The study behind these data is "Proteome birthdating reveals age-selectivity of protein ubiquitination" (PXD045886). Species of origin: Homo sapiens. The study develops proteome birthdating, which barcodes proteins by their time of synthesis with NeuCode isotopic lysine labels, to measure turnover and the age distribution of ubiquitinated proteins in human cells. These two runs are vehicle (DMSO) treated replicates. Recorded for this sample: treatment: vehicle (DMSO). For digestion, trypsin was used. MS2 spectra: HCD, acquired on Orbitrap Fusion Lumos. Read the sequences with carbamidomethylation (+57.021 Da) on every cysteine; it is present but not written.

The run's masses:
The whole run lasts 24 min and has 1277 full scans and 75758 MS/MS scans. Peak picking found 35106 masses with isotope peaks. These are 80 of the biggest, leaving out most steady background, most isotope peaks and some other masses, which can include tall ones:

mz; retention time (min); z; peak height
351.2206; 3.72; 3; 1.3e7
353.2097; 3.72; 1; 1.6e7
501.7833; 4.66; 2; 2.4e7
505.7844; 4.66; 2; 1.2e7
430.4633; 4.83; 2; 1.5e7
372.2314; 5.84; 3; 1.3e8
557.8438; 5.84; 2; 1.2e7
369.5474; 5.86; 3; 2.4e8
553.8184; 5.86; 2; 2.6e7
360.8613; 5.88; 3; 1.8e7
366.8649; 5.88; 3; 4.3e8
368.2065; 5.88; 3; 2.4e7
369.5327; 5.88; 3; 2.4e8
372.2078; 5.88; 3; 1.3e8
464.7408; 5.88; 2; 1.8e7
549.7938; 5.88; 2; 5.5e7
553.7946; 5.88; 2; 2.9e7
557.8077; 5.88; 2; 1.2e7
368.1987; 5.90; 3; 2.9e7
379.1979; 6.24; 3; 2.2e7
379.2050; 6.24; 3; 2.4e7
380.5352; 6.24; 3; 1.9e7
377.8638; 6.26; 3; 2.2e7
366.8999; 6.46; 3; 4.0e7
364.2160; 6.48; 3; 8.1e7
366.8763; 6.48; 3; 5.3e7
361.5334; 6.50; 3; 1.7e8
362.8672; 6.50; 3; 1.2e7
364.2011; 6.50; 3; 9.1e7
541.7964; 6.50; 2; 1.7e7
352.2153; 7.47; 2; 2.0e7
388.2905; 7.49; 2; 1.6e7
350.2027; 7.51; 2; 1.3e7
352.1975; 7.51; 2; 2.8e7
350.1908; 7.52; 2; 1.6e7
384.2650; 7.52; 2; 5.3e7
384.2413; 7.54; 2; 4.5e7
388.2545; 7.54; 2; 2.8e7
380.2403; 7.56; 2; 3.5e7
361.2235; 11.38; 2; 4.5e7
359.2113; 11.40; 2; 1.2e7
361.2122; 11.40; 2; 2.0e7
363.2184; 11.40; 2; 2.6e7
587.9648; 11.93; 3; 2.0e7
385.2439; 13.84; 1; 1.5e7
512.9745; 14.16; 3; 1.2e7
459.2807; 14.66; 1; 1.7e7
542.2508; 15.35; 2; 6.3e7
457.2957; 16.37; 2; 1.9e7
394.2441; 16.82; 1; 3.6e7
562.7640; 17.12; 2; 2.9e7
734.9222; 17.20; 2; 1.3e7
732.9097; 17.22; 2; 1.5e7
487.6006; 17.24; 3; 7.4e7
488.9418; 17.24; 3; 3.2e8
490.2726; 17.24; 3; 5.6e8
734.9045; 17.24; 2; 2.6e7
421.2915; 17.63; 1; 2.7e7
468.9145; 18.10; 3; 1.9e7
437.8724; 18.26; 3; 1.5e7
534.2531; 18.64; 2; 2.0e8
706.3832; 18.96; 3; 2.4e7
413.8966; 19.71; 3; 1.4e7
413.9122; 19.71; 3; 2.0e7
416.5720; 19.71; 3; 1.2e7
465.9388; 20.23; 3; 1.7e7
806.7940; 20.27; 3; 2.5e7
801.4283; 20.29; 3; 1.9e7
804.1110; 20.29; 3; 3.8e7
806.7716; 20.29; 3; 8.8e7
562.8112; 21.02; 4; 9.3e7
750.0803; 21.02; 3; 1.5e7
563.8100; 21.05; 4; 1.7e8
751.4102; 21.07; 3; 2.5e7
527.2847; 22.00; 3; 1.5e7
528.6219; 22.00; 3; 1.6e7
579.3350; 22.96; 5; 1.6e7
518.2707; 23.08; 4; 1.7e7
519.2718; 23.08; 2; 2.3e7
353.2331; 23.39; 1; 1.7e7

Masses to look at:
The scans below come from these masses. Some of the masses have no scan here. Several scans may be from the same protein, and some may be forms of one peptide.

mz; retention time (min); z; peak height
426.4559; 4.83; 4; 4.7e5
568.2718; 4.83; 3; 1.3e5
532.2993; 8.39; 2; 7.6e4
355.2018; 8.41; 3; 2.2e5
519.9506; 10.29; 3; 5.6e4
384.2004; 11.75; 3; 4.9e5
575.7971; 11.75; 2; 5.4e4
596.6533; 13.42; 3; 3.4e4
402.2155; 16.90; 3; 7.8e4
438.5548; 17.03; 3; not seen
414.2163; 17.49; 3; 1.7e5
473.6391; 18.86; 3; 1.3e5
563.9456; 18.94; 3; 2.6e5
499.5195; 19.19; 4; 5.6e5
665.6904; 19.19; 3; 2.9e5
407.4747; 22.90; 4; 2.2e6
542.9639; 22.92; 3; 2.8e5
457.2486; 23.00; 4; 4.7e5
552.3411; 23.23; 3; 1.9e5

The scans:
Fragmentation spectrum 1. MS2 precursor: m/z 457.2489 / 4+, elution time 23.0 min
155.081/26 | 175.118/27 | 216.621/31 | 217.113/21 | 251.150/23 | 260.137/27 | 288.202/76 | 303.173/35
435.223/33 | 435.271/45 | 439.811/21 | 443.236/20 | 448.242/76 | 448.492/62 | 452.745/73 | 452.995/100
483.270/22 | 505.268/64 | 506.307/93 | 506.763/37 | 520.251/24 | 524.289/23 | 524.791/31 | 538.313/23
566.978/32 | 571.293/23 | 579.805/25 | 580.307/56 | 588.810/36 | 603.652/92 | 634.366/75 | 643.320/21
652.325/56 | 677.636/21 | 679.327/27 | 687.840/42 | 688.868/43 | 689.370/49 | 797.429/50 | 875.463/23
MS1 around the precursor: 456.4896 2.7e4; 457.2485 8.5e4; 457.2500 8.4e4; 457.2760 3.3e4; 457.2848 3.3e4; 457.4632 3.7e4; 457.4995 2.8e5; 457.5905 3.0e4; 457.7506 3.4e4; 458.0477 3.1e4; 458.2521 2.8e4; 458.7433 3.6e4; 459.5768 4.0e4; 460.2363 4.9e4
Matched peaks:
| m/z | ion |
|---|---|
| 175.12 | y(1) |
| 288.20 | y(2) |
| 435.27 | y(3) |
| 506.31 | y(4) |
| 634.37 | y(5) |
| 797.43 | y(6) |
| 524.29 | y(8)^2 |
| 588.81 | y(9)^2 |
| 688.87 | y(11)^2 |
| 505.27 | y(12)^3 |
| 579.81 | y(9)-H2O^2 |
| 216.62 | b(4)-H2O^2 |
| 217.11 | b(4)-NH3^2 |
| 520.25 | b(5)-NH3 |
| 260.14 | b(5)-H2O^2 |
| 875.46 | b(8)-NH3 |
| 506.76 | b(9)-NH3^2 |
| 652.33 | b(11)-NH3^2 |
| 687.84 | b(12)-NH3^2 |
| 452.75 | precursor-H2O^4 |
| 453.00 | precursor-NH3^4 |
| 251.15 | internal-LH |
| 689.37 | y(11)^2+i |
Shortlist: {"QALHSLELHYQAFLR": "99%"}
Protein: Plectin (PLEC, Q15149)

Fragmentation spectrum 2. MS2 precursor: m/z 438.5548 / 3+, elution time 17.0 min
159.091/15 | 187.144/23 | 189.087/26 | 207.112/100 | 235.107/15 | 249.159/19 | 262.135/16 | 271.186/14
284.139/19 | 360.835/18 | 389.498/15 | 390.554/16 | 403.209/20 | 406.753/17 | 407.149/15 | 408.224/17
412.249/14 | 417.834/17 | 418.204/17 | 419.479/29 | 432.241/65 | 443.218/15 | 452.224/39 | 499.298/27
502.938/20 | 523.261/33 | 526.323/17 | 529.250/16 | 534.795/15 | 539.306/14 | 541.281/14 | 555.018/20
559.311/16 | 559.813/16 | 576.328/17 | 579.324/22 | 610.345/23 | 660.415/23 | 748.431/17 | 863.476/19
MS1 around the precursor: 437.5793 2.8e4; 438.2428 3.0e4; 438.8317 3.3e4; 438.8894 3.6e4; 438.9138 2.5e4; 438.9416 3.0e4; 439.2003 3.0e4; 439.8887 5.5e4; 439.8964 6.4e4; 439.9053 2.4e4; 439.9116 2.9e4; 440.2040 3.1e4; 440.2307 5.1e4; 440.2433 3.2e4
Matched peaks:
| m/z | ion |
|---|---|
| 863.48 | y(6) |
| 432.24 | y(6)^2 |
| 235.11 | b(2) |
| 207.11 | a(2) |
Shortlist: {"SFSEFGK[GG]LER": "60%"}
Protein: Heterogeneous nuclear ribonucleoprotein R (HNRNPR, O43390), if the peptide is right

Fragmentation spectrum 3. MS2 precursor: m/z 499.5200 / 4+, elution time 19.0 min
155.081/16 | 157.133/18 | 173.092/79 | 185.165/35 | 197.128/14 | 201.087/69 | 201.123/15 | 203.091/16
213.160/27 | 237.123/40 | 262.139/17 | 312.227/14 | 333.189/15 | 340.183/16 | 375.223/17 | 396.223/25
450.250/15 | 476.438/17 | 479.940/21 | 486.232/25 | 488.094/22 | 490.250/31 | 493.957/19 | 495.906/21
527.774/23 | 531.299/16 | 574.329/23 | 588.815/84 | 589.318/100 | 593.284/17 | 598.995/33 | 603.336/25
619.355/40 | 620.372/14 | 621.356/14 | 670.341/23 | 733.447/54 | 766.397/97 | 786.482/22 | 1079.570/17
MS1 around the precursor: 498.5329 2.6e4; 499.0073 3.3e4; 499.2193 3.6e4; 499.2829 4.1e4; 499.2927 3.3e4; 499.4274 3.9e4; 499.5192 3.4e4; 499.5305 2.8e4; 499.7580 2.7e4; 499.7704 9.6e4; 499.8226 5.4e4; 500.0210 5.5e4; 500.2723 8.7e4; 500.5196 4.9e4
Matched peaks:
| m/z | ion |
|---|---|
| 262.14 | y(2) |
| 375.22 | y(3) |
| 490.25 | y(4) |
| 603.34 | y(5) |
| 766.40 | y(6) |
| 1079.57 | y(8) |
| 588.82 | y(9)^2 |
| 599.00 | y(15)^3 |
| 201.09 | b(2) |
| 173.09 | a(2) |
| 589.32 | y(9)^2+i |
Shortlist: {"AELAHSPLPAK[GG]YIDLDK": "99%"}
Protein: Matrix remodeling-associated protein 8 (MXRA8, Q9BRK3)

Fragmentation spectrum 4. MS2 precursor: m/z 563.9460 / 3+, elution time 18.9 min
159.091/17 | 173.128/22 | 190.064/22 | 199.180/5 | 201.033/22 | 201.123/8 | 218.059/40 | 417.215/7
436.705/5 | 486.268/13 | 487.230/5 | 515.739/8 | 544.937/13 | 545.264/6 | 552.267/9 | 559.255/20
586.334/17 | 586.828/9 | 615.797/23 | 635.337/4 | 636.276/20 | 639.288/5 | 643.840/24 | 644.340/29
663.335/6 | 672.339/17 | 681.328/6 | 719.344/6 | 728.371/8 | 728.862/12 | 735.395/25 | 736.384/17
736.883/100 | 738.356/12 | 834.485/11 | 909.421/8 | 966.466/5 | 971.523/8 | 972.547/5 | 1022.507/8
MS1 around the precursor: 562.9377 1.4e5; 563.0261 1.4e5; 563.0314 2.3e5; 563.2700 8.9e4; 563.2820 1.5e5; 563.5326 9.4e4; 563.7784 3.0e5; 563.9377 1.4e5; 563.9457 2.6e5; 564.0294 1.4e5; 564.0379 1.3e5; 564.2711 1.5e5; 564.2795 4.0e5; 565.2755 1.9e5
Matched peaks:
| m/z | ion |
|---|---|
| 834.49 | y(7) |
| 486.27 | y(8)^2 |
| 586.33 | y(10)^2 |
| 643.84 | y(11)^2 |
| 736.88 | y(12)^2 |
| 544.94 | y(13)^3 |
| 218.06 | b(2) |
| 635.34 | y(11)-NH3^2 |
| 728.37 | y(12)-NH3^2 |
| 190.06 | a(2) |
| 173.13 | internal-SI-CO |
| 201.12 | internal-SI |
| 159.09 | immonium W |
| 644.34 | y(11)^2+i |
Shortlist: {"GCWDSIHVVEVQEK[Label:2H(4)]": "80%"}
Protein: F-actin-capping protein subunit beta (CAPZB, P47756), if the peptide is right

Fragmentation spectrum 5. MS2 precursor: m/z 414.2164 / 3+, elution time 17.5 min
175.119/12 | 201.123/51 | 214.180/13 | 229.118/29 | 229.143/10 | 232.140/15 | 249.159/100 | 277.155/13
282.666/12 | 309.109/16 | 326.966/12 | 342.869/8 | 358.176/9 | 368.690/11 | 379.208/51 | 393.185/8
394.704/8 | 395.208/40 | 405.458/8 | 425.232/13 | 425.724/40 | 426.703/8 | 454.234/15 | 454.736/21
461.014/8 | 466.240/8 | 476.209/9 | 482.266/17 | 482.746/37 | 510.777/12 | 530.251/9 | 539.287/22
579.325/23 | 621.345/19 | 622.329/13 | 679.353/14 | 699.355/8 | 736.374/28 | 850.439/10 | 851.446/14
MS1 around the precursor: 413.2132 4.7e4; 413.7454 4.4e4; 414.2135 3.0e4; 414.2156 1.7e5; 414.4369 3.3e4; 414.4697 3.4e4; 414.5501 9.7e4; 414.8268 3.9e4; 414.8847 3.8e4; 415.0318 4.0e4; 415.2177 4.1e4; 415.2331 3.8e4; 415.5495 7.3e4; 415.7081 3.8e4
Matched peaks:
| m/z | ion |
|---|---|
| 175.12 | y(1) |
| 379.21 | y(3) |
| 621.35 | y(4) |
| 736.37 | y(5) |
| 368.69 | y(5)^2 |
| 425.23 | y(6)^2 |
| 482.75 | y(7)^2 |
| 539.29 | y(8)^2 |
| 277.16 | b(2) |
| 249.16 | a(2) |
Shortlist: {"YIDLDK[GG]GFR": "98%"}
Protein: Matrix remodeling-associated protein 8 (MXRA8, Q9BRK3)

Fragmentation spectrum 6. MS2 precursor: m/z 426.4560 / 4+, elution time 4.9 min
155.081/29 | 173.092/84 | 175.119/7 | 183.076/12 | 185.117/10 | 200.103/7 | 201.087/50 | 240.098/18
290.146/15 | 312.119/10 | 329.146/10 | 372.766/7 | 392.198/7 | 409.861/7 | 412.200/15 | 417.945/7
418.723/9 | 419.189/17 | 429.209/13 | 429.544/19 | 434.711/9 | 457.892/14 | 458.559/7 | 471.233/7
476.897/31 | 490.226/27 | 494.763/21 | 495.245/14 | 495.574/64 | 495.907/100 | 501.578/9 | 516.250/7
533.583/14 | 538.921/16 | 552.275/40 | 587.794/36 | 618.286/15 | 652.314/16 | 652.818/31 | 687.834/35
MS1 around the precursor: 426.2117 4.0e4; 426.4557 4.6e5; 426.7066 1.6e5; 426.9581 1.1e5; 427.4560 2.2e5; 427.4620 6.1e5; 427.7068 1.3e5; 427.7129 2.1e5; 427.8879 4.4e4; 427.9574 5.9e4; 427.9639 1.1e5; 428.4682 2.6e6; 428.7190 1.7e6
Matched peaks:
| m/z | ion |
|---|---|
| 175.12 | y(1) |
| 290.15 | y(2) |
| 419.19 | y(3) |
| 490.23 | y(4) |
| 618.29 | y(5) |
| 494.76 | y(7)^2 |
| 552.28 | y(8)^2 |
| 587.79 | y(9)^2 |
| 392.20 | y(9)^3 |
| 652.31 | y(10)^2 |
| 687.83 | y(11)^2 |
| 501.58 | y(12)^3 |
| 201.09 | b(2) |
| 329.15 | b(3) |
| 183.08 | b(2)-H2O |
| 312.12 | b(3)-NH3 |
| 173.09 | a(2) |
| 200.10 | internal-QA |
| 429.21 | internal-ADK[GG] |
Shortlist: {"AEQAEADK[GG]KQAEDR": "65%", "AEQAEADKK[GG]QAEDR": "30%"}
Same sequence; the site is what is uncertain.
Protein: Tropomyosin beta chain (TPM2, P07951)

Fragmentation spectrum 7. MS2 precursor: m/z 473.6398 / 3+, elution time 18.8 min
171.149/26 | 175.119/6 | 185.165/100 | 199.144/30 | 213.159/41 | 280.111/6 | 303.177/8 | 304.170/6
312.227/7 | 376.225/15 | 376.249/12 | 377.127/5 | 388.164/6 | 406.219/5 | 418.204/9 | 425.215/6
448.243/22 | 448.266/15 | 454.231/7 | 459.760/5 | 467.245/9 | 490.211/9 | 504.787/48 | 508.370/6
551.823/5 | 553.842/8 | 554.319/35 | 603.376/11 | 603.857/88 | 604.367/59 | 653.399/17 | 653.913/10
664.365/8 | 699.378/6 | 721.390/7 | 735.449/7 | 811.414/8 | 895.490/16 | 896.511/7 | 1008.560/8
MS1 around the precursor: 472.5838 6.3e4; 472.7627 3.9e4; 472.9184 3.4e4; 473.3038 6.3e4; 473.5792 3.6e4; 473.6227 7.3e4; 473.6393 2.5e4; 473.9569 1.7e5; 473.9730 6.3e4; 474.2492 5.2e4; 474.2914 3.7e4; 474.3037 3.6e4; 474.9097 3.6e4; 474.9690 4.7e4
Matched peaks:
| m/z | ion |
|---|---|
| 376.25 | y(3) |
| 508.37 | y(4) |
| 448.27 | y(7)^2 |
| 213.16 | b(2) |
| 312.23 | b(3) |
| 185.17 | a(2) |
| 388.16 | internal-LCN |
Shortlist: {"LVVVLCNLK[Label:2H(4)]PQK[Label:2H(4)]": "65%"}
Protein: Tyrosine--tRNA ligase, cytoplasmic (YARS1, P54577), if the peptide is right

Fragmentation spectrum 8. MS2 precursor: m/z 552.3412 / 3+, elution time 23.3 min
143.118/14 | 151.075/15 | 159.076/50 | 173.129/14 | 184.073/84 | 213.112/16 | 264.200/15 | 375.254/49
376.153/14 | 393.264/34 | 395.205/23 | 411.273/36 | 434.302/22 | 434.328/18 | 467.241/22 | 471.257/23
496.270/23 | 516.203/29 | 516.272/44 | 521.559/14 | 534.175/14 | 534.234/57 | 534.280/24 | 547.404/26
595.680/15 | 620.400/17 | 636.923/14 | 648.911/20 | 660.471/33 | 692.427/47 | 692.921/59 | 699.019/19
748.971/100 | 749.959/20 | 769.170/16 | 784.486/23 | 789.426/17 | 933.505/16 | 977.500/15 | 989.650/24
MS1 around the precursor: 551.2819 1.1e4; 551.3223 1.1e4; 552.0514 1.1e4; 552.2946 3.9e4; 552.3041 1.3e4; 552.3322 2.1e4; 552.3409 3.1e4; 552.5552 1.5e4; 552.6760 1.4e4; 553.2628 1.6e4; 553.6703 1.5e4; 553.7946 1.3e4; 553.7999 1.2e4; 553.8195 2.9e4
Matched peaks:
| m/z | ion |
|---|---|
| 434.33 | y(4) |
| 547.40 | y(5) |
| 989.65 | y(9) |
| 620.40 | y(11)^2 |
| 648.91 | y(12)^2 |
| 692.43 | y(13)^2 |
| 748.97 | y(14)^2 |
| 784.49 | y(15)^2 |
| 159.08 | b(2) |
| 977.50 | b(10)-H2O |
| 395.21 | internal-LSGH |
Shortlist: {"SALSGHLETVILGLLK[Label:2H(4)]": "99%"}
Protein: Annexin A2 (ANXA2, P07355) (or a close relative)

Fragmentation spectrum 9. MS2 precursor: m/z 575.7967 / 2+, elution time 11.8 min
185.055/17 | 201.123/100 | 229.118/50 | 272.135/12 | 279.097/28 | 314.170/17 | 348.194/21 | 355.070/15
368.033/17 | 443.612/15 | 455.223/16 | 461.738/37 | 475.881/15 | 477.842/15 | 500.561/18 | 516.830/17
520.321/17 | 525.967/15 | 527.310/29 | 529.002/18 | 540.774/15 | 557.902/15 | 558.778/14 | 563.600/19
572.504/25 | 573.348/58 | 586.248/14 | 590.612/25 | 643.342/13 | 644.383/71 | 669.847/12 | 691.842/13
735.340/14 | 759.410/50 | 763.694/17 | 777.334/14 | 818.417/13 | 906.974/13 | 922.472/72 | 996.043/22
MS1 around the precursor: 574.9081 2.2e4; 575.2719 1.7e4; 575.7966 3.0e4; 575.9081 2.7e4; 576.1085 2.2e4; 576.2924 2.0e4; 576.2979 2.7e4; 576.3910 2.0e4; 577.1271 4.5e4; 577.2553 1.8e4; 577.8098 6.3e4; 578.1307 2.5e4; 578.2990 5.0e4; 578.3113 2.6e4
Matched peaks:
| m/z | ion |
|---|---|
| 573.35 | y(4) |
| 644.38 | y(5) |
| 759.41 | y(6) |
| 922.47 | y(7) |
| 461.74 | y(7)^2 |
| 229.12 | b(2) |
| 201.12 | a(2) |
| 279.10 | internal-YD |
Shortlist: {"DLYDAGVK[GG]R": "99%"}
Protein: Annexin A2 (ANXA2, P07355) (or a close relative)

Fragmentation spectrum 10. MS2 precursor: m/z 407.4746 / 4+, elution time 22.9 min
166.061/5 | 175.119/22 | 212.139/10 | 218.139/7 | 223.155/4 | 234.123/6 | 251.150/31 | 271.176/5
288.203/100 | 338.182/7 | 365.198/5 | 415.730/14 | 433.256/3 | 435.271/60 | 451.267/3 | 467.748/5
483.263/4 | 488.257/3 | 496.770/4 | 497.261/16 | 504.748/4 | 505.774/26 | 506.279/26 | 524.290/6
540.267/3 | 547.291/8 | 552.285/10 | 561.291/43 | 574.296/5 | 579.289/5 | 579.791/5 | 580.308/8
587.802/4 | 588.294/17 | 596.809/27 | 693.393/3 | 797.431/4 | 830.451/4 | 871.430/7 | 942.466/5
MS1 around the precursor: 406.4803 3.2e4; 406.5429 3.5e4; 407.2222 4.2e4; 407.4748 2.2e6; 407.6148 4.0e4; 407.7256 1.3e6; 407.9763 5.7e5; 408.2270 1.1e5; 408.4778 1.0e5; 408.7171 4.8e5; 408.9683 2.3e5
Compared with scan 1, the neutral mass is about 199.10 Da lighter. Shared peaks include that scan's y(1), y(2), y(3), y(6) and y(8)^2.
Matched peaks:
| m/z | ion |
|---|---|
| 175.12 | y(1) |
| 288.20 | y(2) |
| 435.27 | y(3) |
| 218.14 | y(3)^2 |
| 797.43 | y(6) |
| 467.75 | y(7)^2 |
| 524.29 | y(8)^2 |
| 251.15 | b(2) |
| 338.18 | b(3) |
| 451.27 | b(4) |
| 580.31 | b(5) |
| 693.39 | b(6) |
| 830.45 | b(7) |
| 415.73 | b(7)^2 |
| 497.26 | b(8)^2 |
| 561.29 | b(9)^2 |
| 596.81 | b(10)^2 |
| 271.18 | y(2)-NH3 |
| 433.26 | b(4)-H2O |
| 488.26 | b(8)-H2O^2 |
| 552.29 | b(9)-H2O^2 |
| 587.80 | b(10)-H2O^2 |
| 588.29 | b(10)-NH3^2 |
| 223.16 | a(2) |
Shortlist: {"LHSLELHYQAFLR": "99%"}
Protein: Plectin (PLEC, Q15149)

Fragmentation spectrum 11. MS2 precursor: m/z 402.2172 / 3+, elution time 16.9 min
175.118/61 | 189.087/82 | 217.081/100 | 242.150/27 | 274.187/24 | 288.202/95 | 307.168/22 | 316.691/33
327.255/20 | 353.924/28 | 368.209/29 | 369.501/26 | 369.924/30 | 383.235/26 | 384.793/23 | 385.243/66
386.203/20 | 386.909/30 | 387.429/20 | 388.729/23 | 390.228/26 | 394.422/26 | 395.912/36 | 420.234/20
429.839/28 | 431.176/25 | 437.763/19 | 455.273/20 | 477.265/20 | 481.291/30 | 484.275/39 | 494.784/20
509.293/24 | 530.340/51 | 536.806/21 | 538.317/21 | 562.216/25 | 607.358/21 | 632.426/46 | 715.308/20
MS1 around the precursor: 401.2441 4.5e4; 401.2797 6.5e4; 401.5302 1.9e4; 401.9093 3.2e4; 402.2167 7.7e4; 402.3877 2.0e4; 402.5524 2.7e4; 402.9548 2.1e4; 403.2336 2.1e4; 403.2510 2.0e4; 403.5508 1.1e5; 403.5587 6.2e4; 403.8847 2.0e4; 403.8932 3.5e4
Matched peaks:
| m/z | ion |
|---|---|
| 175.12 | y(1) |
| 288.20 | y(2) |
| 530.34 | y(3) |
| 494.78 | y(7)^2 |
| 217.08 | b(2) |
| 431.18 | b(4) |
| 562.22 | b(5) |
| 189.09 | a(2) |
Shortlist: {"SEVDMLK[GG]IR": "99%"}
Protein: Annexin A2 (ANXA2, P07355) (or a close relative)

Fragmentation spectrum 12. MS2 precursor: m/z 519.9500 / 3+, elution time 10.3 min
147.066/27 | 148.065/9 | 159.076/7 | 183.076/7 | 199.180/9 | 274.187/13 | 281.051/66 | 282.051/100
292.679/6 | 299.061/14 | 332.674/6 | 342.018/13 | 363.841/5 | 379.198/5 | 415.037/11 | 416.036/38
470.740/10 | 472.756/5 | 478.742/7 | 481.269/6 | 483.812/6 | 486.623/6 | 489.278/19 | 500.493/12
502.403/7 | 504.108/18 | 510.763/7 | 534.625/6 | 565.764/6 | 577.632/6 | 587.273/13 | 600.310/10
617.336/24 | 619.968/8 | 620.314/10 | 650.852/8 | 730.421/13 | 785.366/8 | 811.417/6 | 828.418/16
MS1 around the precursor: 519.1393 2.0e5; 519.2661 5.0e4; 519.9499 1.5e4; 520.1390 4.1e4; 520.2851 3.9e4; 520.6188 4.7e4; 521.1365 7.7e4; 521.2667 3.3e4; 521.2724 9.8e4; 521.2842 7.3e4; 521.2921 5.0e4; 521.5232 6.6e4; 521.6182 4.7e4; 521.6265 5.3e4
Matched peaks:
| m/z | ion |
|---|---|
| 274.19 | y(2) |
| 489.28 | y(4) |
| 617.34 | y(5) |
| 730.42 | y(6) |
| 828.42 | b(6) |
| 600.31 | y(5)-NH3 |
Shortlist: {"LK[GG]QQSELQSQVR": "90%"}
Protein: LIM and SH3 domain protein 1 (LASP1, Q14847)

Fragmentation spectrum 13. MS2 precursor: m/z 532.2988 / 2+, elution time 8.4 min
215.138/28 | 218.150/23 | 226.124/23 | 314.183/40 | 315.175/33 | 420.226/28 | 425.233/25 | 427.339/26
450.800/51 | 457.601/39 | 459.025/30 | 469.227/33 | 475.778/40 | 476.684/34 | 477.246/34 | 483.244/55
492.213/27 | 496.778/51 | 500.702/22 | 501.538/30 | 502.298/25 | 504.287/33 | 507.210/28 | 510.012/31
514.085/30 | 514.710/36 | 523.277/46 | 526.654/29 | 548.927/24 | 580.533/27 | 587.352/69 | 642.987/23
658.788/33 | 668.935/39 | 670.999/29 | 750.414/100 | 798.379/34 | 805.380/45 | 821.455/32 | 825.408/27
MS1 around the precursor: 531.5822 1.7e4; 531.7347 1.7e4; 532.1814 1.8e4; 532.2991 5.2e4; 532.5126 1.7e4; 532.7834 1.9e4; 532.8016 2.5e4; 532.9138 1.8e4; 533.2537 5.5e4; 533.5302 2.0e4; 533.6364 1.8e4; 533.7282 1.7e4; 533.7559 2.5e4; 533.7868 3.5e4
Matched peaks:
| m/z | ion |
|---|---|
| 218.15 | y(2) |
| 587.35 | y(6) |
| 750.41 | y(7) |
| 821.46 | y(8) |
| 314.18 | b(2) |
| 477.25 | b(3) |
Shortlist: {"K[GG]AYGQALAK": "98%"}
Protein: Transketolase (TKT, P29401)

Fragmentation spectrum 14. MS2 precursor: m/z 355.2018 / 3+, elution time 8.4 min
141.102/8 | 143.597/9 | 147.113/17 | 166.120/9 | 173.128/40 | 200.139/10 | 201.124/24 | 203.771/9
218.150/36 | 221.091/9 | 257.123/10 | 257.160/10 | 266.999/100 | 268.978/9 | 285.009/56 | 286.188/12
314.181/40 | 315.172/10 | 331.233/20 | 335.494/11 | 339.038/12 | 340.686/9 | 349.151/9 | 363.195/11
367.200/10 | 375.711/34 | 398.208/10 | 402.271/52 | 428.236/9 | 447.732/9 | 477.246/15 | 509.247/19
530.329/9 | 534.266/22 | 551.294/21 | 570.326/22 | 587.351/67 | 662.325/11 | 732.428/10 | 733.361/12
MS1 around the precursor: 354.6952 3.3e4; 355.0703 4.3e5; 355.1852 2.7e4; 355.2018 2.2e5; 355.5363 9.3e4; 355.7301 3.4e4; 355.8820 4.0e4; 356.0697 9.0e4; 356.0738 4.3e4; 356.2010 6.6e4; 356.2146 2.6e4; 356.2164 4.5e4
Same neutral mass as scan 13, in a different charge state and at about the same time. Recurring here: scan 13's b(2), b(3), y(2) and y(6).
Matched peaks:
| m/z | ion |
|---|---|
| 147.11 | y(1) |
| 218.15 | y(2) |
| 331.23 | y(3) |
| 166.12 | y(3)^2 |
| 402.27 | y(4) |
| 530.33 | y(5) |
| 587.35 | y(6) |
| 375.71 | y(7)^2 |
| 314.18 | b(2) |
| 477.25 | b(3) |
| 534.27 | b(4) |
| 662.33 | b(5) |
| 733.36 | b(6) |
| 200.14 | y(2)-H2O |
| 201.12 | y(2)-NH3 |
| 570.33 | y(6)-NH3 |
| 367.20 | y(7)-NH3^2 |
| 286.19 | a(2) |
| 221.09 | internal-YG |
| 257.12 | internal-GQA |
| 349.15 | internal-YGQ |
Shortlist: {"K[GG]AYGQALAK": "99%"}
Protein: Transketolase (TKT, P29401)

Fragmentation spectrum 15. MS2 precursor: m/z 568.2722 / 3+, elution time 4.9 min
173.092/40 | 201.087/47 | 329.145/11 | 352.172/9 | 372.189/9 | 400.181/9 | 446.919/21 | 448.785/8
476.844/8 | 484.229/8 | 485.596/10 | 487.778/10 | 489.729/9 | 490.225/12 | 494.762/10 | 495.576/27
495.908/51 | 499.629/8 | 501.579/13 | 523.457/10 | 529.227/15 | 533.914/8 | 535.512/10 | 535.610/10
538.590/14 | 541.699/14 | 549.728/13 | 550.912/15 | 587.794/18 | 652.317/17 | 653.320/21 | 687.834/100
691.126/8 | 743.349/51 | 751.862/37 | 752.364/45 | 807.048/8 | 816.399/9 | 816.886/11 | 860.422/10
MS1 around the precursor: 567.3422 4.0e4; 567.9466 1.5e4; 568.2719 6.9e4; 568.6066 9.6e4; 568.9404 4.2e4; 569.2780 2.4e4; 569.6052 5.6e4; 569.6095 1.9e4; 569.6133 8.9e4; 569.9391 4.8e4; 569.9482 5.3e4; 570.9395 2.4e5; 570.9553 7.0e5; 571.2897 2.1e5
Matched peaks:
| m/z | ion |
|---|---|
| 490.23 | y(4) |
| 860.42 | y(6) |
| 494.76 | y(7)^2 |
| 587.79 | y(9)^2 |
| 652.32 | y(10)^2 |
| 687.83 | y(11)^2 |
| 751.86 | y(12)^2 |
| 501.58 | y(12)^3 |
| 201.09 | b(2) |
| 329.15 | b(3) |
| 400.18 | b(4) |
| 529.23 | b(5) |
| 743.35 | y(12)-NH3^2 |
| 173.09 | a(2) |
| 372.19 | a(4) |
| 752.36 | y(12)^2+i |
Shortlist: {"AEQAEADKK[GG]QAEDR": "95%"}
Protein: Tropomyosin beta chain (TPM2, P07951)

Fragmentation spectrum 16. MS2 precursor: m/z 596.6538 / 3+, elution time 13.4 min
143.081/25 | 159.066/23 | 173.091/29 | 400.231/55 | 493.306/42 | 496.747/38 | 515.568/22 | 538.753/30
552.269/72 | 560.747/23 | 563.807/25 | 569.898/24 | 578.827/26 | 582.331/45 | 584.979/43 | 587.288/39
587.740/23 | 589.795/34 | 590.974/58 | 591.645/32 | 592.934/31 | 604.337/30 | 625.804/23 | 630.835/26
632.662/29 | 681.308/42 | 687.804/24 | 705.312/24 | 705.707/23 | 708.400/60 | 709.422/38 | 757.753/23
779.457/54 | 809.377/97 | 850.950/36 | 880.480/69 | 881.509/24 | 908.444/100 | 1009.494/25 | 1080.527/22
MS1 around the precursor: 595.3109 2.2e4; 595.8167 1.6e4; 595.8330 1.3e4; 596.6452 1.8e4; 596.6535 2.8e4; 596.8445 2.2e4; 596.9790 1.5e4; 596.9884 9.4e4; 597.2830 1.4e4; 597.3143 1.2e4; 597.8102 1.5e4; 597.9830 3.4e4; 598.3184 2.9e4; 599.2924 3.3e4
Matched peaks:
| m/z | ion |
|---|---|
| 779.46 | y(8) |
| 143.08 | b(2) |
| 809.38 | b(8) |
| 908.44 | b(9) |
| 1009.49 | b(10) |
| 1080.53 | b(11) |
| 590.97 | precursor-NH3^3 |
Shortlist: {"AALAHSEEVTASQVAATK[Label:2H(4)]": "50%"}
Protein: Plectin (PLEC, Q15149), if the peptide is right

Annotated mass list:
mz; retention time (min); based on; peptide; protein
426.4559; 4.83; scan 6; AEQAEADK[GG]KQAEDR (site uncertain); TPM2
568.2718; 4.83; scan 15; AEQAEADKK[GG]QAEDR; TPM2
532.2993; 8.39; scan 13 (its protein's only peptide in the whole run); K[GG]AYGQALAK; TKT (rests on one peptide)
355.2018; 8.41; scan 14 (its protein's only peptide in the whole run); K[GG]AYGQALAK; TKT (rests on one peptide)
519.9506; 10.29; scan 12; LK[GG]QQSELQSQVR; LASP1
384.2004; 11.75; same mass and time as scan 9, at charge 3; DLYDAGVK[GG]R; ANXA2 (or a close relative)
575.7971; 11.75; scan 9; DLYDAGVK[GG]R; ANXA2 (or a close relative)
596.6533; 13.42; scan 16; AALAHSEEVTASQVAATK[Label:2H(4)] (only a guess); PLEC, if the peptide is right
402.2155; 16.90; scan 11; SEVDMLK[GG]IR; ANXA2 (or a close relative)
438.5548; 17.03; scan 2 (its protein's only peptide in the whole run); SFSEFGK[GG]LER (uncertain); HNRNPR, if the peptide is right (rests on one peptide)
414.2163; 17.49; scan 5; YIDLDK[GG]GFR; MXRA8
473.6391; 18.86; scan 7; LVVVLCNLK[Label:2H(4)]PQK[Label:2H(4)] (uncertain); YARS1, if the peptide is right
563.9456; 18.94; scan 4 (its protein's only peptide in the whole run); GCWDSIHVVEVQEK[Label:2H(4)] (uncertain); CAPZB, if the peptide is right (rests on one peptide)
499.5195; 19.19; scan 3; AELAHSPLPAK[GG]YIDLDK; MXRA8
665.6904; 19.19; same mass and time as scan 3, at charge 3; AELAHSPLPAK[GG]YIDLDK; MXRA8
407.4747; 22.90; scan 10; LHSLELHYQAFLR; PLEC
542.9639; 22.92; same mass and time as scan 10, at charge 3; LHSLELHYQAFLR; PLEC
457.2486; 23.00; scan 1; QALHSLELHYQAFLR; PLEC
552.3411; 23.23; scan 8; SALSGHLETVILGLLK[Label:2H(4)]; ANXA2 (or a close relative)

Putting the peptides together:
- Scans 1 and 10: 2 peptides of Plectin (PLEC, Q15149). These scans cover residues 1061-1075 of its 4684 residues. Scan 16 may belong here too.
- Scans 3 and 5: 2 peptides of Matrix remodeling-associated protein 8 (MXRA8, Q9BRK3). These scans cover residues 418-437 of its 442 residues.
- Scans 8, 9 and 11: 3 peptides of Annexin A2 (ANXA2, P07355). These scans cover residues 89-104, 197-205 and 296-304 of its 339 residues. Each could also come from a close relative.